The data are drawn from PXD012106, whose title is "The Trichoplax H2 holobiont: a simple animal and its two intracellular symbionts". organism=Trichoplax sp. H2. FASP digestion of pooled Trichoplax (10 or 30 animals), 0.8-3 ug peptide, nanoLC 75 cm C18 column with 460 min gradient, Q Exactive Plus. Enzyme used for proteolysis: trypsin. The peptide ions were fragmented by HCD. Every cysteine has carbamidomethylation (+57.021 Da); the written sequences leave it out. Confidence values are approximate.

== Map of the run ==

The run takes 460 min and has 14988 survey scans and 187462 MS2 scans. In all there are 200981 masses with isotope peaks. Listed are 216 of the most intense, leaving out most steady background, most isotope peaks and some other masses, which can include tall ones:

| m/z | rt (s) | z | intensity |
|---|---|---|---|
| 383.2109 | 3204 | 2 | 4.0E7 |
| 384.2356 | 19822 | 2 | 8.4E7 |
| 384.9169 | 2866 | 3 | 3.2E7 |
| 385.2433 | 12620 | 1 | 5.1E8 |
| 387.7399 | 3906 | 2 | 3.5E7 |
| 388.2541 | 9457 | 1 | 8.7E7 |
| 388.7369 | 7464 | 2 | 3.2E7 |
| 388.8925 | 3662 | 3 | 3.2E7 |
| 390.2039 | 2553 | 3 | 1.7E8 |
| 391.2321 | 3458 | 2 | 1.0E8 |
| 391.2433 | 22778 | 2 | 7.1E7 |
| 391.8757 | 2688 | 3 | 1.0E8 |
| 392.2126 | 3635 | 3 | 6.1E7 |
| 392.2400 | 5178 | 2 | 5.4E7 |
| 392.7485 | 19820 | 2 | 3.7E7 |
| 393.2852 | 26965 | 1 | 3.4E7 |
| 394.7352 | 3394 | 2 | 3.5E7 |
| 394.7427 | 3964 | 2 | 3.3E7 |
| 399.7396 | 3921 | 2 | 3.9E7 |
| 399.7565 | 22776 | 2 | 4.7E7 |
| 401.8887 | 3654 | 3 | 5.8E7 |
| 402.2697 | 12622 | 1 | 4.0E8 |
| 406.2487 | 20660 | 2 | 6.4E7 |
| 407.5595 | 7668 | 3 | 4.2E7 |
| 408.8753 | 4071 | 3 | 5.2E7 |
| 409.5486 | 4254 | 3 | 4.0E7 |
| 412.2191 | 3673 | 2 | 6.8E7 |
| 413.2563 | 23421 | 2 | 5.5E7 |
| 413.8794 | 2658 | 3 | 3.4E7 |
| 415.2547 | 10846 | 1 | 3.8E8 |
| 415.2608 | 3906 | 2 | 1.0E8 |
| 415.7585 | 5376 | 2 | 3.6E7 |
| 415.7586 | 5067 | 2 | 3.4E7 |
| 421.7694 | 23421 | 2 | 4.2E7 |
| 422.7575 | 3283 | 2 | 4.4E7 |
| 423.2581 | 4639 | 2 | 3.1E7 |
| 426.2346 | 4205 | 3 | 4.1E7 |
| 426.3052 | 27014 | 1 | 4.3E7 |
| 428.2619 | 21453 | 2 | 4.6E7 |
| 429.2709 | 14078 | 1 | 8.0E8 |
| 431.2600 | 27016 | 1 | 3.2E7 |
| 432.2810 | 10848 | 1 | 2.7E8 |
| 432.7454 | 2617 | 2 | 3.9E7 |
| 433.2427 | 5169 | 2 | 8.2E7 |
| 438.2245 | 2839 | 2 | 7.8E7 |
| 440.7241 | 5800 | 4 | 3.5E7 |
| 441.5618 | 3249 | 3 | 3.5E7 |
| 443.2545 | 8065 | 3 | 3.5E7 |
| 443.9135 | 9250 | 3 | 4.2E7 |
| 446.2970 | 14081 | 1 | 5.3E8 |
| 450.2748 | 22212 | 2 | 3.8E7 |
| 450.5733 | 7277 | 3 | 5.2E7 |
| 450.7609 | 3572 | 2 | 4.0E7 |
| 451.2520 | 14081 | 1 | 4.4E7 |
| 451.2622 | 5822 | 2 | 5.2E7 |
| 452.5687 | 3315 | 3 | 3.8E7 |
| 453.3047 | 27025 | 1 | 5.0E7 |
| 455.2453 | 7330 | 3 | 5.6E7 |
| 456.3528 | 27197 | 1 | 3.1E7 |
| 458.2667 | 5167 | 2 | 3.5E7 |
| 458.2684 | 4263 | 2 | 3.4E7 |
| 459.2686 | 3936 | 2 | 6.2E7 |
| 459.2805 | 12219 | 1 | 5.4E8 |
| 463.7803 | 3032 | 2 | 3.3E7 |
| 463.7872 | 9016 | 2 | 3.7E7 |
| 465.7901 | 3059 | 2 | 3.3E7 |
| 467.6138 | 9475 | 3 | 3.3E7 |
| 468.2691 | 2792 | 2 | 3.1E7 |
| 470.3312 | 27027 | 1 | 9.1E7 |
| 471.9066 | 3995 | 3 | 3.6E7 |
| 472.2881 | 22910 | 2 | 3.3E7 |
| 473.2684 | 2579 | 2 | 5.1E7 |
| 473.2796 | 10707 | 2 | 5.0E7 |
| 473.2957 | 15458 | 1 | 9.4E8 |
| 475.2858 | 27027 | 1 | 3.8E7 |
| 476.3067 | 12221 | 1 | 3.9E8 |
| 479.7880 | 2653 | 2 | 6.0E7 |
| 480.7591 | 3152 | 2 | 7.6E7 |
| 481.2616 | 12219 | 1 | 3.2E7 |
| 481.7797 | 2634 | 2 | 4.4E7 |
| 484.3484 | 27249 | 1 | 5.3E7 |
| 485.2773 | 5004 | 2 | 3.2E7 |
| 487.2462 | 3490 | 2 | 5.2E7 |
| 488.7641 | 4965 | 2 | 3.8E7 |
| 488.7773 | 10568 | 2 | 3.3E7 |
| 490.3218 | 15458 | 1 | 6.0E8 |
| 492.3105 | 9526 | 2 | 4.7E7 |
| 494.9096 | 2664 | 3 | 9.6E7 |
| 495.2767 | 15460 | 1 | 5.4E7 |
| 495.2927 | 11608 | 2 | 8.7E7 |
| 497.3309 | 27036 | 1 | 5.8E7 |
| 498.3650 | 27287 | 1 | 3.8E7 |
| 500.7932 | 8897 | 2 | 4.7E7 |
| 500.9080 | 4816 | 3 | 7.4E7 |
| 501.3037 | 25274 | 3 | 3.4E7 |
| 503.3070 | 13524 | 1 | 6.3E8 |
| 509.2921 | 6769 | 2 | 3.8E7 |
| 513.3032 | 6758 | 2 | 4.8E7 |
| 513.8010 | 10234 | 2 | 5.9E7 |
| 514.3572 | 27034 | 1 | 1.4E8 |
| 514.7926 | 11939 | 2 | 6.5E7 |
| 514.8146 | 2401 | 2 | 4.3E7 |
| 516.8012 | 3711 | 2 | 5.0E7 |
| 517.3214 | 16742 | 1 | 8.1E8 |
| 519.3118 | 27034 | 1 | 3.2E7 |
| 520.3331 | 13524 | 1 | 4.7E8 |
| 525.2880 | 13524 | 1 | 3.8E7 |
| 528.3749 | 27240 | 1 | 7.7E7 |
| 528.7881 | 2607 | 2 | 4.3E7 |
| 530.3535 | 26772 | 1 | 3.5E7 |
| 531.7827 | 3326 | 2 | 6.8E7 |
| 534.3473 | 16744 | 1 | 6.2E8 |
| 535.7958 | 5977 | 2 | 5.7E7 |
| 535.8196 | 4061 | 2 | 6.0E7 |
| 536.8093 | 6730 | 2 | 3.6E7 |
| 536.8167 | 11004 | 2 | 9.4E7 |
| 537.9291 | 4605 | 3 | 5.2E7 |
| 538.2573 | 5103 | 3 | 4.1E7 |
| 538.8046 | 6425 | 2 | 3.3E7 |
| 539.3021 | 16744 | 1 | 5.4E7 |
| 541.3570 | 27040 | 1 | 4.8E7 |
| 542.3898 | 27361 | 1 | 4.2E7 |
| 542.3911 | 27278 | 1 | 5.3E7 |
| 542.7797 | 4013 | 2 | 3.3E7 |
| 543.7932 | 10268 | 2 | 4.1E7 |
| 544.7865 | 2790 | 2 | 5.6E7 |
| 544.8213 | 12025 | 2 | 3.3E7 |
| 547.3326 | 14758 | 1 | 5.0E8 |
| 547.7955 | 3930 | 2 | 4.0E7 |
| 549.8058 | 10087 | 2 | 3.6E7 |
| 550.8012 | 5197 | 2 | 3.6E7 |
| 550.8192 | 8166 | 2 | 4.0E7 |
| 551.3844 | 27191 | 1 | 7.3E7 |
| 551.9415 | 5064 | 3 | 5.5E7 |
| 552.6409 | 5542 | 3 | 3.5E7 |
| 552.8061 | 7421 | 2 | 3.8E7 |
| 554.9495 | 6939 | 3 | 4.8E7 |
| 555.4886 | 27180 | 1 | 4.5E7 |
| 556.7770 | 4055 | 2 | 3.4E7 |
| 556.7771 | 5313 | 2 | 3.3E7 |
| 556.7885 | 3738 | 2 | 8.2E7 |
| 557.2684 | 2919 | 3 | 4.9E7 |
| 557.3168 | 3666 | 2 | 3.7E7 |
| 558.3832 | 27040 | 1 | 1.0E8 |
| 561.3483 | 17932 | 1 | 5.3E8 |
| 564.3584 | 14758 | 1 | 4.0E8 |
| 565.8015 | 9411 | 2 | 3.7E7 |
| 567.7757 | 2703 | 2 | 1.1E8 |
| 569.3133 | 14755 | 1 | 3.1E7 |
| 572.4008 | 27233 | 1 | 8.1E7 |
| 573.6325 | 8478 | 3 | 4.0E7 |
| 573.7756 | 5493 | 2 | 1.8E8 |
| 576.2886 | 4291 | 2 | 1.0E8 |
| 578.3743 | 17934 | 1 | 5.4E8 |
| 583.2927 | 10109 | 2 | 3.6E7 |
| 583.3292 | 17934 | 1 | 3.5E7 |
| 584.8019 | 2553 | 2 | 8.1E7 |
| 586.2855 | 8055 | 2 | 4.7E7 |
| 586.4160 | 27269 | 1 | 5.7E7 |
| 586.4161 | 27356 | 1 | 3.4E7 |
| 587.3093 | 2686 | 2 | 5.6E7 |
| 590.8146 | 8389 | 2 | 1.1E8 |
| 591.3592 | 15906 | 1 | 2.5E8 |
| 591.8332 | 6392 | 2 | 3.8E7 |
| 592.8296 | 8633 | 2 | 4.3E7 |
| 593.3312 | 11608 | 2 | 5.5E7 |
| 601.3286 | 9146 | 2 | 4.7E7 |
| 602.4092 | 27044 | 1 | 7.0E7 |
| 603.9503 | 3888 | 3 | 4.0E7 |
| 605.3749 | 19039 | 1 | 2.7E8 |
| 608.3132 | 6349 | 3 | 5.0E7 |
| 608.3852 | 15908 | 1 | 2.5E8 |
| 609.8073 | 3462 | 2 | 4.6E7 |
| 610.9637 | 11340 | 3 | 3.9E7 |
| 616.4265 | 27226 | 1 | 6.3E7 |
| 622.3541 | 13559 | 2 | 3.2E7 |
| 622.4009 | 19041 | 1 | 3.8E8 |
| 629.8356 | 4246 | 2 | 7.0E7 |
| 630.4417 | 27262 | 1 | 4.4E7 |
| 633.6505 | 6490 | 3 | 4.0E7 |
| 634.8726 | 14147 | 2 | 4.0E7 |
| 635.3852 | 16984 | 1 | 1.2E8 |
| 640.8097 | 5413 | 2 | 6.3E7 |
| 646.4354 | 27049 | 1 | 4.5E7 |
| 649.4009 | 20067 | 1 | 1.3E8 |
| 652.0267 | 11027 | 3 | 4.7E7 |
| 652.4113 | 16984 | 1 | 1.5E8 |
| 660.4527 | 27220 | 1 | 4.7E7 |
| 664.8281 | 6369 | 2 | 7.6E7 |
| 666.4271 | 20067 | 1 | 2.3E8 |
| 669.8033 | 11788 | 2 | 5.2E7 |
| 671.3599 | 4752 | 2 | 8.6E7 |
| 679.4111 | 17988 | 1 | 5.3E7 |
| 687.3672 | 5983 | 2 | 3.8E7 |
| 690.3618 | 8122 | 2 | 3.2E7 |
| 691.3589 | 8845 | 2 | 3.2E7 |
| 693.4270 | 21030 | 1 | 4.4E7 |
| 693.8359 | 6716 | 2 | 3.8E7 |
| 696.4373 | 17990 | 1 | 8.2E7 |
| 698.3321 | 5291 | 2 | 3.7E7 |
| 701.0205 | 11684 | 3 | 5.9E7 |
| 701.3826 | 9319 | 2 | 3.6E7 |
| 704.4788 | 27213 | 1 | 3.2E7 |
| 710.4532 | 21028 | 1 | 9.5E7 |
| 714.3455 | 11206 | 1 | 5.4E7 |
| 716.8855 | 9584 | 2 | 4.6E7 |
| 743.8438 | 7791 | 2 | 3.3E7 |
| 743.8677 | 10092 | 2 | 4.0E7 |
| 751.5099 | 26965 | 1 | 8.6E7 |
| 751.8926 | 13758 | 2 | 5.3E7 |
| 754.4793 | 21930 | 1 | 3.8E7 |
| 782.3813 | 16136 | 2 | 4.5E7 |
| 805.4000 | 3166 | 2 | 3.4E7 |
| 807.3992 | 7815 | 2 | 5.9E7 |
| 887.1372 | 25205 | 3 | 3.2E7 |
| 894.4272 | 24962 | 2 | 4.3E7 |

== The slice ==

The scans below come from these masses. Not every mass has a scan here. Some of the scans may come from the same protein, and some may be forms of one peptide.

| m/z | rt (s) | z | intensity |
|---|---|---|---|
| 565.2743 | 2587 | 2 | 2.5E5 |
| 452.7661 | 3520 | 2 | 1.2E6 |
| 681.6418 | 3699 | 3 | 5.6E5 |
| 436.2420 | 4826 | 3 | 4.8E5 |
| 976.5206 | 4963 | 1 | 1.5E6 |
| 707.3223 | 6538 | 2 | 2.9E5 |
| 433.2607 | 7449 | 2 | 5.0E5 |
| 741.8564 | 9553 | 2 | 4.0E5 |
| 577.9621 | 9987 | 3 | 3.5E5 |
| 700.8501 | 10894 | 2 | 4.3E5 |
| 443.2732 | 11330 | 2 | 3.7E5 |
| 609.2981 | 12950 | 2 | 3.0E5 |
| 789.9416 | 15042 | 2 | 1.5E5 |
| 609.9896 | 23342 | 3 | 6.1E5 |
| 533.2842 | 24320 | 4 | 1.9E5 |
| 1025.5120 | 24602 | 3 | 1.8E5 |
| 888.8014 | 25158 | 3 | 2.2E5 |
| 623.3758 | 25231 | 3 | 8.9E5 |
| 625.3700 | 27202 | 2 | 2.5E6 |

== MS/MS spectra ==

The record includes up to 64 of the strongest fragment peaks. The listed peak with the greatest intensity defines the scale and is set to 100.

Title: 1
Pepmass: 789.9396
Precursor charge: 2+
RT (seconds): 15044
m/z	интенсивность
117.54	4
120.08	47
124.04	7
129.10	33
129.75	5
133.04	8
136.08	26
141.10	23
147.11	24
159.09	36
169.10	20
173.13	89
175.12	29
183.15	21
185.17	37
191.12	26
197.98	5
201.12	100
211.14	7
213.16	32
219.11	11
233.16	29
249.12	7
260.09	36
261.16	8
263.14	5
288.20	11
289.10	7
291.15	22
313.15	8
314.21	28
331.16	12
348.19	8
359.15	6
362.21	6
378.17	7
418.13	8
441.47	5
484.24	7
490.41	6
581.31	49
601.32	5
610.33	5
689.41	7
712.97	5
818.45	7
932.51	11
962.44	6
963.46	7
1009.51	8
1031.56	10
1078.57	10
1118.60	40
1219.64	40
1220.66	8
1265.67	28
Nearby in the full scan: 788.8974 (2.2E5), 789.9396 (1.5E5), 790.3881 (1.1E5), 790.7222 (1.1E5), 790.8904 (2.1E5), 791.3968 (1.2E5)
Assigned peaks:
120.08 imm(F)
129.10 y1-H2O
147.11 y1
173.13 a2
201.12 b2
314.21 b3
348.19 int. LFS
689.41 y7
932.51 y9
1031.56 y10
1118.60 y11
1265.67 y12
Peptide matches:
1. TVLFSVNETVGTLAK: 99%
Source protein: phenylalanine 4-monooxygenase (TRIADDRAFT_32954, B3SC11, Trichoplax adhaerens)

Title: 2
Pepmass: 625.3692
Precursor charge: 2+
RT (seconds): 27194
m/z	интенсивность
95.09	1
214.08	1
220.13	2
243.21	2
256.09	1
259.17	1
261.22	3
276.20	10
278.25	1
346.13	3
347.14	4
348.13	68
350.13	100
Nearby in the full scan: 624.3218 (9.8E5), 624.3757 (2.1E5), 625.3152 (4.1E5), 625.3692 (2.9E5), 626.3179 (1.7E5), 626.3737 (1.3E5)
Assigned peaks: nothing assigned
Peptide matches: unidentified

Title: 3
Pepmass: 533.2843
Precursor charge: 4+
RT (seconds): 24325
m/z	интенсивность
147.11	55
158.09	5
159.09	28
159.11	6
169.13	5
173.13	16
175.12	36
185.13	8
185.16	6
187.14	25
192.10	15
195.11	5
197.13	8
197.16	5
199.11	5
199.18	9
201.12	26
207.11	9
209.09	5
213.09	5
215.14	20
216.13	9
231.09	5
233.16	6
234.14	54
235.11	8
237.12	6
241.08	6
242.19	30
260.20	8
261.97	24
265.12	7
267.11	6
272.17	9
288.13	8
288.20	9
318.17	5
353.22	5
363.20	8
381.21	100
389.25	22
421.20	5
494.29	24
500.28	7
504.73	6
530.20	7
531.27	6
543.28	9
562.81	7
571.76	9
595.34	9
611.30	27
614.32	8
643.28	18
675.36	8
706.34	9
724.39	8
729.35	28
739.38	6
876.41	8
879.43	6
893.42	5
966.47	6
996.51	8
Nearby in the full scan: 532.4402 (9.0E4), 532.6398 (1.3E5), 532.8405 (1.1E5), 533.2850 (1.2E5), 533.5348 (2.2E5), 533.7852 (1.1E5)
Assigned peaks:
147.11 y1
159.09 imm(W)
187.14 int. TI-CO
197.13 int. TI-H2O
207.11 int. FS-CO
213.09 int. TE-H2O
215.14 int. TI
216.13 y2-H2O
231.09 int. TE
234.14 y2
235.11 int. FS
237.12 int. YT-CO
242.19 b2
265.12 int. YT
288.13 int. TW
318.17 b5++
363.20 y3-H2O
381.21 y3
494.29 y4
562.81 y9++
595.34 y5
675.36 y11-NH3++
739.38 y12-H2O++
893.42 b7
996.51 y8
Peptide matches:
1. IKYTEEEIKTWNTIFSK: 99%
Source protein: phenylalanine 4-monooxygenase (TRIADDRAFT_32954, B3SC11, Trichoplax adhaerens)
Likely co-fragmented peptide: GRDTIADFLDSYVK [z=3] - b5 543.28, y5 611.30, y6 724.39, b7 729.35, b8 876.41

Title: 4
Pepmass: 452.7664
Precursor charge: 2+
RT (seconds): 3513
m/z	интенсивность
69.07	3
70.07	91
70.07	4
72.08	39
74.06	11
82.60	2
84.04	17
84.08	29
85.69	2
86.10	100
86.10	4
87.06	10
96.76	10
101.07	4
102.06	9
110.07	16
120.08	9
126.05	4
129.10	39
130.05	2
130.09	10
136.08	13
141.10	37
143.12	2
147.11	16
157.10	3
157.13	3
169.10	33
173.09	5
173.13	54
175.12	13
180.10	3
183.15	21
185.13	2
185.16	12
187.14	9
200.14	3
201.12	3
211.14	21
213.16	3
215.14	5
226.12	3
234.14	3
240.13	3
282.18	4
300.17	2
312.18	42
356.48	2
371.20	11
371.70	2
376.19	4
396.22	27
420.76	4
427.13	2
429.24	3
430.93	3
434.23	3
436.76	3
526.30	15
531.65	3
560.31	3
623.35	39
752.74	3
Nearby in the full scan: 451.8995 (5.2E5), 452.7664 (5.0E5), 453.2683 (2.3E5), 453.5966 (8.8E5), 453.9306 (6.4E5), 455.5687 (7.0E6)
Assigned peaks:
70.07 imm(P)
84.04 imm(Q-NH3)
84.08 imm(K-NH3)
86.10 imm(L/I)
101.07 imm(Q)
129.10 y1-H2O
130.09 y1-NH3
141.10 int. PA-CO
147.11 y1
169.10 int. PA
183.15 a2
211.14 b2
282.18 b3
312.18 y6++
396.22 y8++
429.24 y4
526.30 y5
623.35 y6
Peptide matches:
1. LPAPPPGQK: 99%
Source protein: DNA topoisomerase I (TRIADDRAFT_30199, B3S6N7, Trichoplax adhaerens)

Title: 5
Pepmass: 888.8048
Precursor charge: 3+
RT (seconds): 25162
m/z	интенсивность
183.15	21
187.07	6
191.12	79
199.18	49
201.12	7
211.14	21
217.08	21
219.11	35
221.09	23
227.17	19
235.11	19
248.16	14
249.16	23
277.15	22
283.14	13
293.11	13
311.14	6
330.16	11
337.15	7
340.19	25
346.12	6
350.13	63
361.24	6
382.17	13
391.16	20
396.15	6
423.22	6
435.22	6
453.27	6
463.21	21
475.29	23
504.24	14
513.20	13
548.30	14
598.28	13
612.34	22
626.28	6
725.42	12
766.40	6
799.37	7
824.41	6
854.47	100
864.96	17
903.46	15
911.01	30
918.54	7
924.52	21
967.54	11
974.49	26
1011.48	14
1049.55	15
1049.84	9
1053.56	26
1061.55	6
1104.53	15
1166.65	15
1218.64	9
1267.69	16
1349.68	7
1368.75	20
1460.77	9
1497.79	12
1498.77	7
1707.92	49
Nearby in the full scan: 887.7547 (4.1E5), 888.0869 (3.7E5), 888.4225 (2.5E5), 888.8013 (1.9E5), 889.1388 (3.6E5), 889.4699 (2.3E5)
Assigned peaks:
183.15 int. LP-CO
187.07 int. GE
191.12 a2
199.18 int. IL-CO
211.14 int. LP
219.11 b2
221.09 int. YG
227.17 int. IL
248.16 y2
249.16 int. YI-CO
277.15 int. YI
283.14 int. FY-CO
293.11 int. EY
311.14 int. FY
340.19 int. PLE
350.13 int. YGE
361.24 y3
382.17 b3
453.27 int. LPLE
463.21 int. GEYI
475.29 y4
513.20 int. YGEY
612.34 y5
725.42 y6
854.47 y15++
911.01 y16++
924.52 y8
967.54 y17++
1053.56 y9
1166.65 y10
1267.69 y11
1368.75 y12
1497.79 y13
1707.92 y15
Peptide matches:
1. AFYGEYILPLETTLEAQIHNITK: 99%
Source protein: SH3 domain-containing protein (TRIADDRAFT_53684, B3RPW2, Trichoplax adhaerens)

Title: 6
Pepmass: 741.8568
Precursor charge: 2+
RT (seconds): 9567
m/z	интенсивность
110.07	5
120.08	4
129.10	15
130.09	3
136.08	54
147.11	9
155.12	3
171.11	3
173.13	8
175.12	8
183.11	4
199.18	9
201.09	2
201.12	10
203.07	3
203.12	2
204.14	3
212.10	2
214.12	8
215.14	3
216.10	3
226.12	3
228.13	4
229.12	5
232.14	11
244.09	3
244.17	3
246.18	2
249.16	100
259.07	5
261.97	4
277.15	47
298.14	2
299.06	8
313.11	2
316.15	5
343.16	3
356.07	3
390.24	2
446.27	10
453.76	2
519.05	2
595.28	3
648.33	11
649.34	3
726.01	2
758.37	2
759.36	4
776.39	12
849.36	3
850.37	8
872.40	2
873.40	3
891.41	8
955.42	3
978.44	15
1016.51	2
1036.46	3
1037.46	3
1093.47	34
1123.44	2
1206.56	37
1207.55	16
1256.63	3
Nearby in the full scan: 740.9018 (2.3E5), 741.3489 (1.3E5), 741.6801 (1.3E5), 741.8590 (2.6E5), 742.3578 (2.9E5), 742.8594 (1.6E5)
Assigned peaks:
136.08 imm(Y)
171.11 int. LG
175.12 y1
201.12 int. LD-CO
203.07 int. DS
215.14 int. TL
216.10 int. QS
229.12 int. LD
232.14 y2
244.09 int. DQ
249.16 a2
277.15 b2
316.15 y6-NH3++
390.24 b3
446.27 y4
595.28 y11-NH3++
648.33 y6
758.37 y7-H2O
759.36 y7-NH3
776.39 y7
873.40 y8-H2O
891.41 y8
978.44 y9
1037.46 b9
1093.47 y10
1206.56 y11
Peptide matches:
1. YILDSDQSDTLGR: 99%
Source protein: Uncharacterized protein (TRIADDRAFT_57562, B3RZS7, Trichoplax adhaerens)

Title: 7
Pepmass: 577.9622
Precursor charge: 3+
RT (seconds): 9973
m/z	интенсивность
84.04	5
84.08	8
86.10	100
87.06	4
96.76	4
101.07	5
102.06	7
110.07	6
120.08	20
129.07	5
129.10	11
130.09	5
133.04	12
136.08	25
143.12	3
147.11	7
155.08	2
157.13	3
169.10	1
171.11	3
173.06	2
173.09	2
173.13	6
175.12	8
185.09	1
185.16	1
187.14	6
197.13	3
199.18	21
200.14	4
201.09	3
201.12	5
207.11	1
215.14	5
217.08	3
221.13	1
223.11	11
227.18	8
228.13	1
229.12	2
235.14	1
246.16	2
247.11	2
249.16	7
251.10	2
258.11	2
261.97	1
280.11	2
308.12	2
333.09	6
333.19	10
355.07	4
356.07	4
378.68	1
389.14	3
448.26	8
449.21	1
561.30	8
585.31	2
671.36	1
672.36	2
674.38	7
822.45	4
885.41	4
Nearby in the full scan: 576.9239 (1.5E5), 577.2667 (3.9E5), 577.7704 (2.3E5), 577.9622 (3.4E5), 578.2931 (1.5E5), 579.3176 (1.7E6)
Assigned peaks:
84.04 imm(E-H2O)
84.08 imm(K-NH3)
86.10 imm(L/I)
87.06 imm(N)
101.07 int. GA-CO
102.06 imm(E)
110.07 imm(H)
120.08 imm(F)
129.07 int. GA
129.10 y1-H2O
130.09 y1-NH3
136.08 imm(Y)
147.11 y1
155.08 int. PG
173.09 int. AE-CO
173.13 int. LS-CO
199.18 a2
200.14 int. LN-CO
201.09 int. AE
201.12 int. LS
223.11 int. SY-CO
227.18 b2
228.13 int. LN
251.10 int. SY
258.11 int. GAE
308.12 int. SYG
585.31 y5
885.41 y8
Peptide matches:
1. ILSYGAELNADHPGFK: 90%
Source protein: phenylalanine 4-monooxygenase (TRIADDRAFT_32954, B3SC11, Trichoplax adhaerens)
Likely co-fragmented peptide: GDCFILDTGR [z=2] - b2 173.06, y1 175.12, b3 333.09, y3 333.19, y5 561.30, y6 674.38

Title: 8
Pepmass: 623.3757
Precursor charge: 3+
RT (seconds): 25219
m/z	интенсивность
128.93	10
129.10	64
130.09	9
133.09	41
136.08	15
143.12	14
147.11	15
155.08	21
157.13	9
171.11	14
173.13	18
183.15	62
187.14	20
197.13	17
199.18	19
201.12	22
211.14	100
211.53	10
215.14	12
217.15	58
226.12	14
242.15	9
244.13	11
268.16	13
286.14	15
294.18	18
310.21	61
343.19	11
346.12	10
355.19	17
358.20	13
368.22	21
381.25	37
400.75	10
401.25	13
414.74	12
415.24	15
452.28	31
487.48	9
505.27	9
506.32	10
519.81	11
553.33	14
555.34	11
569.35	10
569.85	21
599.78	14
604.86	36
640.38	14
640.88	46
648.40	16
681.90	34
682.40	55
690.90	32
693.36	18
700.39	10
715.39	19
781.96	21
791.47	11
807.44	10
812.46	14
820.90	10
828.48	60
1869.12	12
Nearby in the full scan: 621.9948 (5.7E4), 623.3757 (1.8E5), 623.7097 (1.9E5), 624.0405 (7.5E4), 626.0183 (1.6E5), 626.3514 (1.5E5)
Assigned peaks: nothing assigned
Peptide matches: no confident match

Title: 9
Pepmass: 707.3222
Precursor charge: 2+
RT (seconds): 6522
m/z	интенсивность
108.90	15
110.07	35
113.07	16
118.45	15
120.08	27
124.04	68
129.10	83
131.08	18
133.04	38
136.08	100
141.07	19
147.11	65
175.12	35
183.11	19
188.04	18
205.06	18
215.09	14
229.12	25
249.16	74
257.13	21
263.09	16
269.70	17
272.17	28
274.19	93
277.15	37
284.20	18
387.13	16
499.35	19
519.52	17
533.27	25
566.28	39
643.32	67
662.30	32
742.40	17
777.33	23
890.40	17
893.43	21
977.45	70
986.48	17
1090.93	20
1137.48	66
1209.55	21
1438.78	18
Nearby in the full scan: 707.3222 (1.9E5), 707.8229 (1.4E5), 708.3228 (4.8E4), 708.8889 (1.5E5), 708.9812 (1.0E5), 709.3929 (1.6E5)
Assigned peaks:
133.04 imm(C(cam))
136.08 imm(Y)
175.12 y1
249.16 a2
277.15 b2
533.27 y5
662.30 y6
777.33 y7
890.40 y8
977.45 y9
1137.48 y10
Peptide matches:
1. YLCSIDEGATER: 99%
Source protein: Uncharacterized protein (TRIADDRAFT_57562, B3RZS7, Trichoplax adhaerens)

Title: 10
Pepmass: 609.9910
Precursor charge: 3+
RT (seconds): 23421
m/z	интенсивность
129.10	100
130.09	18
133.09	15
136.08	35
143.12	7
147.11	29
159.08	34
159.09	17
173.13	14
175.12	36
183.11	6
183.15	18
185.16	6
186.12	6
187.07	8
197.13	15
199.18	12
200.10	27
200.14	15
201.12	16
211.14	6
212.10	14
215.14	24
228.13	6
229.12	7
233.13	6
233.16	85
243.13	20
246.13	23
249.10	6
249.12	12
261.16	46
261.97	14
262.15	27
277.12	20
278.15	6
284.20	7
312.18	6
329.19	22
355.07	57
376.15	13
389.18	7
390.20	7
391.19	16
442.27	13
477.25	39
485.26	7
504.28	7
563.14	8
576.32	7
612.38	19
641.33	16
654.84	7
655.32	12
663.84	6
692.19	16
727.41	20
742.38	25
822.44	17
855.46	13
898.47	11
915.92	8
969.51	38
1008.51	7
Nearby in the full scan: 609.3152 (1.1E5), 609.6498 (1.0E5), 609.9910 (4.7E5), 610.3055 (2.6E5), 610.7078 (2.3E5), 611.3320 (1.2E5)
Assigned peaks:
175.12 y1
233.16 a2
261.16 b2
262.15 y2
390.20 b3
391.19 y3
485.26 y8++
504.28 y4
641.33 y5
654.84 y11-NH3++
742.38 y6
855.46 y7
969.51 y8
Peptide matches:
1. IFEIENINLTHIESR: 99%
Source protein: phenylalanine 4-monooxygenase (TRIADDRAFT_32954, B3SC11, Trichoplax adhaerens)

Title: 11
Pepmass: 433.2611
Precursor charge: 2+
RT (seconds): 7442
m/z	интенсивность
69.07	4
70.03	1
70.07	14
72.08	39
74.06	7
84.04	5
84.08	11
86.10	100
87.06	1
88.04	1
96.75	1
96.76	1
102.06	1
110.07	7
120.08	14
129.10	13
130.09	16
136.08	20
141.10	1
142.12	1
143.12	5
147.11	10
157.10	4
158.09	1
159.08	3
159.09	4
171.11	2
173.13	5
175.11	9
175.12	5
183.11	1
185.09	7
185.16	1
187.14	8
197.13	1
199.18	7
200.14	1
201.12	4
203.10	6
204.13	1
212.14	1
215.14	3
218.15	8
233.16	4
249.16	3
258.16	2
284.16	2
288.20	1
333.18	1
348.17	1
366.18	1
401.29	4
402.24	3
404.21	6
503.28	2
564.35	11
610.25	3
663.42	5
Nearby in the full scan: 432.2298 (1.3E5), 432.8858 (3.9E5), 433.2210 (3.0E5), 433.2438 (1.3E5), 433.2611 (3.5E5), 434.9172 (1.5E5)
Assigned peaks:
72.08 imm(V)
74.06 a1
86.10 imm(L/I)
136.08 imm(Y)
158.09 y1-NH3
173.13 int. TV-CO
175.11 a2
175.12 y1
183.11 int. TV-H2O
185.09 b2-H2O
201.12 int. TV
203.10 b2
284.16 b3-H2O
288.20 y2
401.29 y3
564.35 y4
663.42 y5
Peptide matches:
1. TTVYILR: 99%
Source protein: Uncharacterized protein (TRIADDRAFT_60898, B3S9G4, Trichoplax adhaerens)
Likely co-fragmented peptide: DIHDELAVADAK [z=3] - y1 147.11, y2 218.15, y3 333.18, b3 366.18, y4 404.21, y5 503.28, b5 610.25

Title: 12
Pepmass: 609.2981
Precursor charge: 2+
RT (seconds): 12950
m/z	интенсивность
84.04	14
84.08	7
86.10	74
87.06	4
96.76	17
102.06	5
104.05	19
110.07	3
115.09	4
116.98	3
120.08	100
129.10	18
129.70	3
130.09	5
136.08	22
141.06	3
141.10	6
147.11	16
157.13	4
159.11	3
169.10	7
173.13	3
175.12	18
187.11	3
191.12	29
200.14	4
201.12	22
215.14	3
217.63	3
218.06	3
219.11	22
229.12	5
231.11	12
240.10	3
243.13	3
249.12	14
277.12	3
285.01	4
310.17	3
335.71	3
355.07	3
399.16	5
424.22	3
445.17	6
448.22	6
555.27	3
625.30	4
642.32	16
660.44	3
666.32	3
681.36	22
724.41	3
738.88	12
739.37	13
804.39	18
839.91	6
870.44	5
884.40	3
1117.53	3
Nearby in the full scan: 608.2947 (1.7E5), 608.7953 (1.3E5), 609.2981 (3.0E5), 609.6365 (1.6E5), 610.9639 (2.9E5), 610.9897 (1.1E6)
Assigned peaks:
84.04 imm(E-H2O)
84.08 imm(K-NH3)
86.10 imm(L/I)
87.06 imm(N)
102.06 a1
120.08 imm(F)
129.10 y1-H2O
130.09 y1-NH3
136.08 imm(Y)
147.11 y1
191.12 int. FA-CO
201.12 int. DI-CO
219.11 int. FA
229.12 int. DI
249.12 a2
277.12 b2
310.17 y2
424.22 y3
445.17 b4-H2O
625.30 y5-NH3
642.32 y5
870.44 y7
Peptide matches:
1. EFADIAFNYK: 65%
2. another sequence or form: 35%
Source protein: phenylalanine 4-monooxygenase (TRIADDRAFT_32954, B3SC11, Trichoplax adhaerens), if the peptide is right

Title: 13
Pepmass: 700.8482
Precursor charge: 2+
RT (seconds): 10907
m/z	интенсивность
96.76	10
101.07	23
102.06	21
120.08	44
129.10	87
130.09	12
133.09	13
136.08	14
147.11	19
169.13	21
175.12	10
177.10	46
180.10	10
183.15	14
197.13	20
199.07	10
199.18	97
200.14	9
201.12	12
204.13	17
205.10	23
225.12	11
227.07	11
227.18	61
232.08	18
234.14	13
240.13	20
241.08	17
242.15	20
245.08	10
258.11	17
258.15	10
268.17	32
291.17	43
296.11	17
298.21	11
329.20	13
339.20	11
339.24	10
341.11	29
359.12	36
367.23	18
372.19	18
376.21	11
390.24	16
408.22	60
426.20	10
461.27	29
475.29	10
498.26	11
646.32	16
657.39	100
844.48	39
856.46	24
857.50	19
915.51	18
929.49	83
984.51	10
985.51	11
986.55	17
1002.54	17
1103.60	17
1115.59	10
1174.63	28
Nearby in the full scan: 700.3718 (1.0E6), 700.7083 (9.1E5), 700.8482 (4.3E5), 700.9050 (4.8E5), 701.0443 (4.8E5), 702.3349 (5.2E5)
Assigned peaks:
101.07 imm(Q)
102.06 a1
129.10 y1-H2O
130.09 y1-NH3
147.11 y1
227.07 b2-H2O
234.14 y2
245.08 b2
341.11 b3-H2O
359.12 b3
929.49 y8
Peptide matches:
1. EDNIPQLEDISK: 90%
Source protein: phenylalanine 4-monooxygenase (TRIADDRAFT_32954, B3SC11, Trichoplax adhaerens)
Likely co-fragmented peptide: GFEKPSPIQEESIPVAVSGK [z=3] - y2 204.13, b2 205.10, y3 291.17, y4 390.24, y5 461.27, b6 646.32, y7 657.39, b8 856.46, y9 857.50, b9 984.51, y10 986.55, y11 1115.59

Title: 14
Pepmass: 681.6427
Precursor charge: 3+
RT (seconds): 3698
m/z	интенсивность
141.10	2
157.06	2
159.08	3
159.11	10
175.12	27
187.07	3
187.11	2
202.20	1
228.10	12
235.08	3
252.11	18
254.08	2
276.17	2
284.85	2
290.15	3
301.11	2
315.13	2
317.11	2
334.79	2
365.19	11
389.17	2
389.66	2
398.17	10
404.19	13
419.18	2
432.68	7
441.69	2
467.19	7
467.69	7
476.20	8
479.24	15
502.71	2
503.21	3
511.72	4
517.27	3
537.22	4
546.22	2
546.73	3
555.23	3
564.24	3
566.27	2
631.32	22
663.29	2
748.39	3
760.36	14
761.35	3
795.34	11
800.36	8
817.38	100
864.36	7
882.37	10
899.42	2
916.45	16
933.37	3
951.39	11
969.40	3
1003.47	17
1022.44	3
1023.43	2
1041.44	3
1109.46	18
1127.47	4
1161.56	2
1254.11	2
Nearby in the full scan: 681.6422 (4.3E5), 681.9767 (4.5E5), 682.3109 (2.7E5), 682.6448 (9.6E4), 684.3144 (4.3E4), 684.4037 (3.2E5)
Assigned peaks:
159.08 int. SA
159.11 int. SV-CO
175.12 y1
187.07 int. GE
187.11 int. SV
235.08 b2-NH3
252.11 b2
290.15 y2
301.11 int. GEN
317.11 int. SND
365.19 b3
389.17 b7-H2O++
389.66 b7-NH3++
398.17 b7++
404.19 y3
432.68 b8-H2O++
441.69 b8++
476.20 b9-H2O++
479.24 b4
511.72 b10-H2O++
517.27 y4
555.23 b11-H2O++
564.24 b11++
566.27 b5
631.32 y5
663.29 b6-NH3
760.36 y6
795.34 b7
800.36 y7-NH3
817.38 y7
864.36 b8-H2O
882.37 b8
899.42 y8-NH3
916.45 y8
951.39 b9-H2O
969.40 b9
1003.47 y9
1109.46 b11-H2O
1127.47 b11
Peptide matches:
1. NHLNSNDSSASVGENINDR: 99%
Source protein: Ras-related GTP-binding protein C (TRIADDRAFT_61123, B3SA38, Trichoplax adhaerens)

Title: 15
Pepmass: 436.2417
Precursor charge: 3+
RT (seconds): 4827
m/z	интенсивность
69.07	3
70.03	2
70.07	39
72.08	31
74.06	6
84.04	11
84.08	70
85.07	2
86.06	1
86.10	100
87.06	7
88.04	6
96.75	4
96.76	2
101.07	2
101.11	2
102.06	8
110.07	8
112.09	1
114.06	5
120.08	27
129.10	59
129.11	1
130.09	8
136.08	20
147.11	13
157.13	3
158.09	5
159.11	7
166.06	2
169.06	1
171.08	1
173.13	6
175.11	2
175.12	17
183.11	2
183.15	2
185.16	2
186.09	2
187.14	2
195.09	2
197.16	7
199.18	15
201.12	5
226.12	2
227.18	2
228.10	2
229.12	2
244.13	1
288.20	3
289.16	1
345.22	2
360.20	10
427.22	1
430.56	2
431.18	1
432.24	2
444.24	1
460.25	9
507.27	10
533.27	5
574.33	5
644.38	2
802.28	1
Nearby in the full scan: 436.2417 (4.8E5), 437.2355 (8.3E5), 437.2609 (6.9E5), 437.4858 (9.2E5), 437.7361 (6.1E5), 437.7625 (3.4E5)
Assigned peaks:
84.08 imm(K-NH3)
86.10 imm(L/I)
87.06 imm(N)
88.04 imm(D)
101.11 a1
112.09 imm(R-NH3)
120.08 imm(F)
129.11 imm(R)
158.09 y1-NH3
175.12 y1
289.16 y2
360.20 y3
427.22 b4-NH3
430.56 parent-NH3+++
431.18 int. SDLD
432.24 y7++
444.24 b4
507.27 y4
533.27 y9++
Peptide matches:
1. KISDLDKFANR: 99%
Source protein: phenylalanine 4-monooxygenase (TRIADDRAFT_32954, B3SC11, Trichoplax adhaerens)

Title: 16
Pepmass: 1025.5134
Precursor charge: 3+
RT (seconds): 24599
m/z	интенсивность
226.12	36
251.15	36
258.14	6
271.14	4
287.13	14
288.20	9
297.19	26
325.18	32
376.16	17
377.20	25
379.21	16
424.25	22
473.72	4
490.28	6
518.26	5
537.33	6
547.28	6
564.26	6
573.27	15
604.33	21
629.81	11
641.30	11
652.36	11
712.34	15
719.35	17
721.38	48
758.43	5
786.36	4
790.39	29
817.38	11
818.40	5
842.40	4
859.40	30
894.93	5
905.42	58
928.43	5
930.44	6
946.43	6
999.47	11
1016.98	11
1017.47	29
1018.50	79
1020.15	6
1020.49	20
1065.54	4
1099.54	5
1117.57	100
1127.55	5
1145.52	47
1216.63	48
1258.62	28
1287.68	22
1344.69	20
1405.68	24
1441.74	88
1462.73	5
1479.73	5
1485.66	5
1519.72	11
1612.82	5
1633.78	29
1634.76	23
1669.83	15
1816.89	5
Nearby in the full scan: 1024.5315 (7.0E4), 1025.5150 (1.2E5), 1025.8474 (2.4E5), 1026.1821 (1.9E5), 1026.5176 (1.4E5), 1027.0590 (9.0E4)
Assigned peaks:
226.12 int. PGA
251.15 b2
258.14 y2-H2O
287.13 int. SAQ
325.18 int. PGAV
376.16 int. FGGN
377.20 y3
379.21 b3
424.25 int. PGAVV
473.72 b8++
490.28 y4
537.33 int. PGAVVL
564.26 b10-H2O++
573.27 b10++
604.33 y5
629.81 b11++
641.30 b5
712.34 b6
719.35 y6
721.38 y14++
790.39 y7
817.38 b15++
859.40 b7
905.42 y8
928.43 b8-H2O
946.43 b8
999.47 b9-H2O
1017.47 b9
1018.50 y9
1020.49 b20-NH3++
1099.54 y10-H2O
1117.57 y10
1145.52 b10
1216.63 y11
1258.62 b11
1287.68 y12
1344.69 y13
1405.68 b12
1441.74 y14
1519.72 b14
1612.82 y16
1633.78 b15
1669.83 y17
1816.89 y18
Peptide matches:
1. IHQFDAFSAQLFGGNPGAVVLDADNLTEK: 99%
Source protein: Uncharacterized protein (TRIADDRAFT_60898, B3S9G4, Trichoplax adhaerens)

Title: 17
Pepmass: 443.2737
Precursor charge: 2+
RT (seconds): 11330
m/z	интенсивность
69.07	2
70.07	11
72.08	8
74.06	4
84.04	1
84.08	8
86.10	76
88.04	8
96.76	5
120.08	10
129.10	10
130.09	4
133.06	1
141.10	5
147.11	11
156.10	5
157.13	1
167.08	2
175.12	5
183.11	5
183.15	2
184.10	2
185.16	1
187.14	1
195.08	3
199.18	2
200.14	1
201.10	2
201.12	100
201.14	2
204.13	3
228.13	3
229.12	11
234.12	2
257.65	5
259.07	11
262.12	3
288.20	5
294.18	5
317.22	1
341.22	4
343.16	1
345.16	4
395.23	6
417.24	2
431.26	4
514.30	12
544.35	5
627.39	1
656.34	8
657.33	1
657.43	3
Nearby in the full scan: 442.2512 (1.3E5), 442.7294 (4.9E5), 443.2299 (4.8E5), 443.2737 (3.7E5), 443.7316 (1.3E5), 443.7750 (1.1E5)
Assigned peaks:
84.08 imm(K-NH3)
86.10 imm(L/I)
88.04 a1
129.10 y1-H2O
130.09 y1-NH3
147.11 y1
200.14 int. IN-CO
201.12 a2
204.13 y2
228.13 int. IN
229.12 b2
317.22 y3
341.22 int. IIN
431.26 y4
544.35 y5
657.43 y6
Peptide matches:
1. DIIINIGK: 99%
Source protein: DNA topoisomerase I (TRIADDRAFT_30199, B3S6N7, Trichoplax adhaerens)

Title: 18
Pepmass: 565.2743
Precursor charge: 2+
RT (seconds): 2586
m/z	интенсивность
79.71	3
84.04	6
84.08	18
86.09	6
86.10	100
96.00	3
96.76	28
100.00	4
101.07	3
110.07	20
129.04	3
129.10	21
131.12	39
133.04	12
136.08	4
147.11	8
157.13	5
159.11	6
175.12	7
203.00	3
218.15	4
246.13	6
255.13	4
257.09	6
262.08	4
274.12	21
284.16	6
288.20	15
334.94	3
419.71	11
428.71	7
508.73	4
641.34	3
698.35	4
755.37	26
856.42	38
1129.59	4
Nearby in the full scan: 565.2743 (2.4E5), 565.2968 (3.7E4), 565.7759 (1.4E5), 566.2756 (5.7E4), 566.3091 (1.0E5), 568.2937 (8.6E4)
Assigned peaks:
84.04 imm(E-H2O)
86.10 imm(L/I)
110.07 imm(H)
133.04 imm(C(cam))
175.12 y1
246.13 a2
262.08 int. CT
274.12 b2
288.20 y2
419.71 y8-H2O++
428.71 y8++
508.73 y9++
641.34 y5
698.35 y6
755.37 y7
856.42 y8
Peptide matches:
1. ICTGGSHELR: 99%
Source protein: Uncharacterized protein (TRIADDRAFT_57562, B3RZS7, Trichoplax adhaerens)

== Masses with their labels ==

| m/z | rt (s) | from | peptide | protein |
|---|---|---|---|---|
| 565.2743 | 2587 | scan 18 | ICTGGSHELR | Uncharacterized protein (B3RZS7) |
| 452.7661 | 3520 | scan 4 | LPAPPPGQK | DNA topoisomerase I (B3S6N7) |
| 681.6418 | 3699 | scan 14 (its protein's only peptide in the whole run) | NHLNSNDSSASVGENINDR | Ras-related GTP-binding protein C (B3SA38) (rests on one peptide) |
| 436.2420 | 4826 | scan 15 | KISDLDKFANR | phenylalanine 4-monooxygenase (B3SC11) |
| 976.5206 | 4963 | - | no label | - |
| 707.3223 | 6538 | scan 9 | YLCSIDEGATER | Uncharacterized protein (B3RZS7) |
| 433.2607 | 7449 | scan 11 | TTVYILR | Uncharacterized protein (B3S9G4) |
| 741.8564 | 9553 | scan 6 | YILDSDQSDTLGR | Uncharacterized protein (B3RZS7) |
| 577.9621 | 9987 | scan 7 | ILSYGAELNADHPGFK | phenylalanine 4-monooxygenase (B3SC11) |
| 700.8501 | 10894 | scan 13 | EDNIPQLEDISK | phenylalanine 4-monooxygenase (B3SC11) |
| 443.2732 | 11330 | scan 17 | DIIINIGK | DNA topoisomerase I (B3S6N7) |
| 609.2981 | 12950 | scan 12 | EFADIAFNYK (uncertain) | phenylalanine 4-monooxygenase (B3SC11), if the peptide is right |
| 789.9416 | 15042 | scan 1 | TVLFSVNETVGTLAK | phenylalanine 4-monooxygenase (B3SC11) |
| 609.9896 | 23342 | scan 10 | IFEIENINLTHIESR | phenylalanine 4-monooxygenase (B3SC11) |
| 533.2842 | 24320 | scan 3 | IKYTEEEIKTWNTIFSK | phenylalanine 4-monooxygenase (B3SC11) |
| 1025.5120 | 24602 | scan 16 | IHQFDAFSAQLFGGNPGAVVLDADNLTEK | Uncharacterized protein (B3S9G4) |
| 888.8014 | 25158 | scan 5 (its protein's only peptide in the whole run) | AFYGEYILPLETTLEAQIHNITK | SH3 domain-containing protein (B3RPW2) (rests on one peptide) |
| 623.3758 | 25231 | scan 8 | no label | - |
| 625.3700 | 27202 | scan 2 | no label | - |

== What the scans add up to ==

- Scans 1, 3, 7, 10, 13 and 15: 6 peptides of phenylalanine 4-monooxygenase (TRIADDRAFT_32954, B3SC11, Trichoplax adhaerens). These scans cover residues 3-17, 21-35, 91-117, 144-160 and 188-199 of its 423 residues. Scan 12 may belong here too.
- Scans 4 and 17: 2 peptides of DNA topoisomerase I (TRIADDRAFT_30199, B3S6N7, Trichoplax adhaerens). These scans cover residues 176-183 and 187-195 of its 560 residues.
- Scans 6, 9 and 18: 3 peptides of Uncharacterized protein (TRIADDRAFT_57562, B3RZS7, Trichoplax adhaerens). These scans cover residues 199-211, 378-389 and 405-414 of its 501 residues.
- Scans 11 and 16: 2 peptides of Uncharacterized protein (TRIADDRAFT_60898, B3S9G4, Trichoplax adhaerens). These scans cover residues 6-34 and 269-275 of its 298 residues.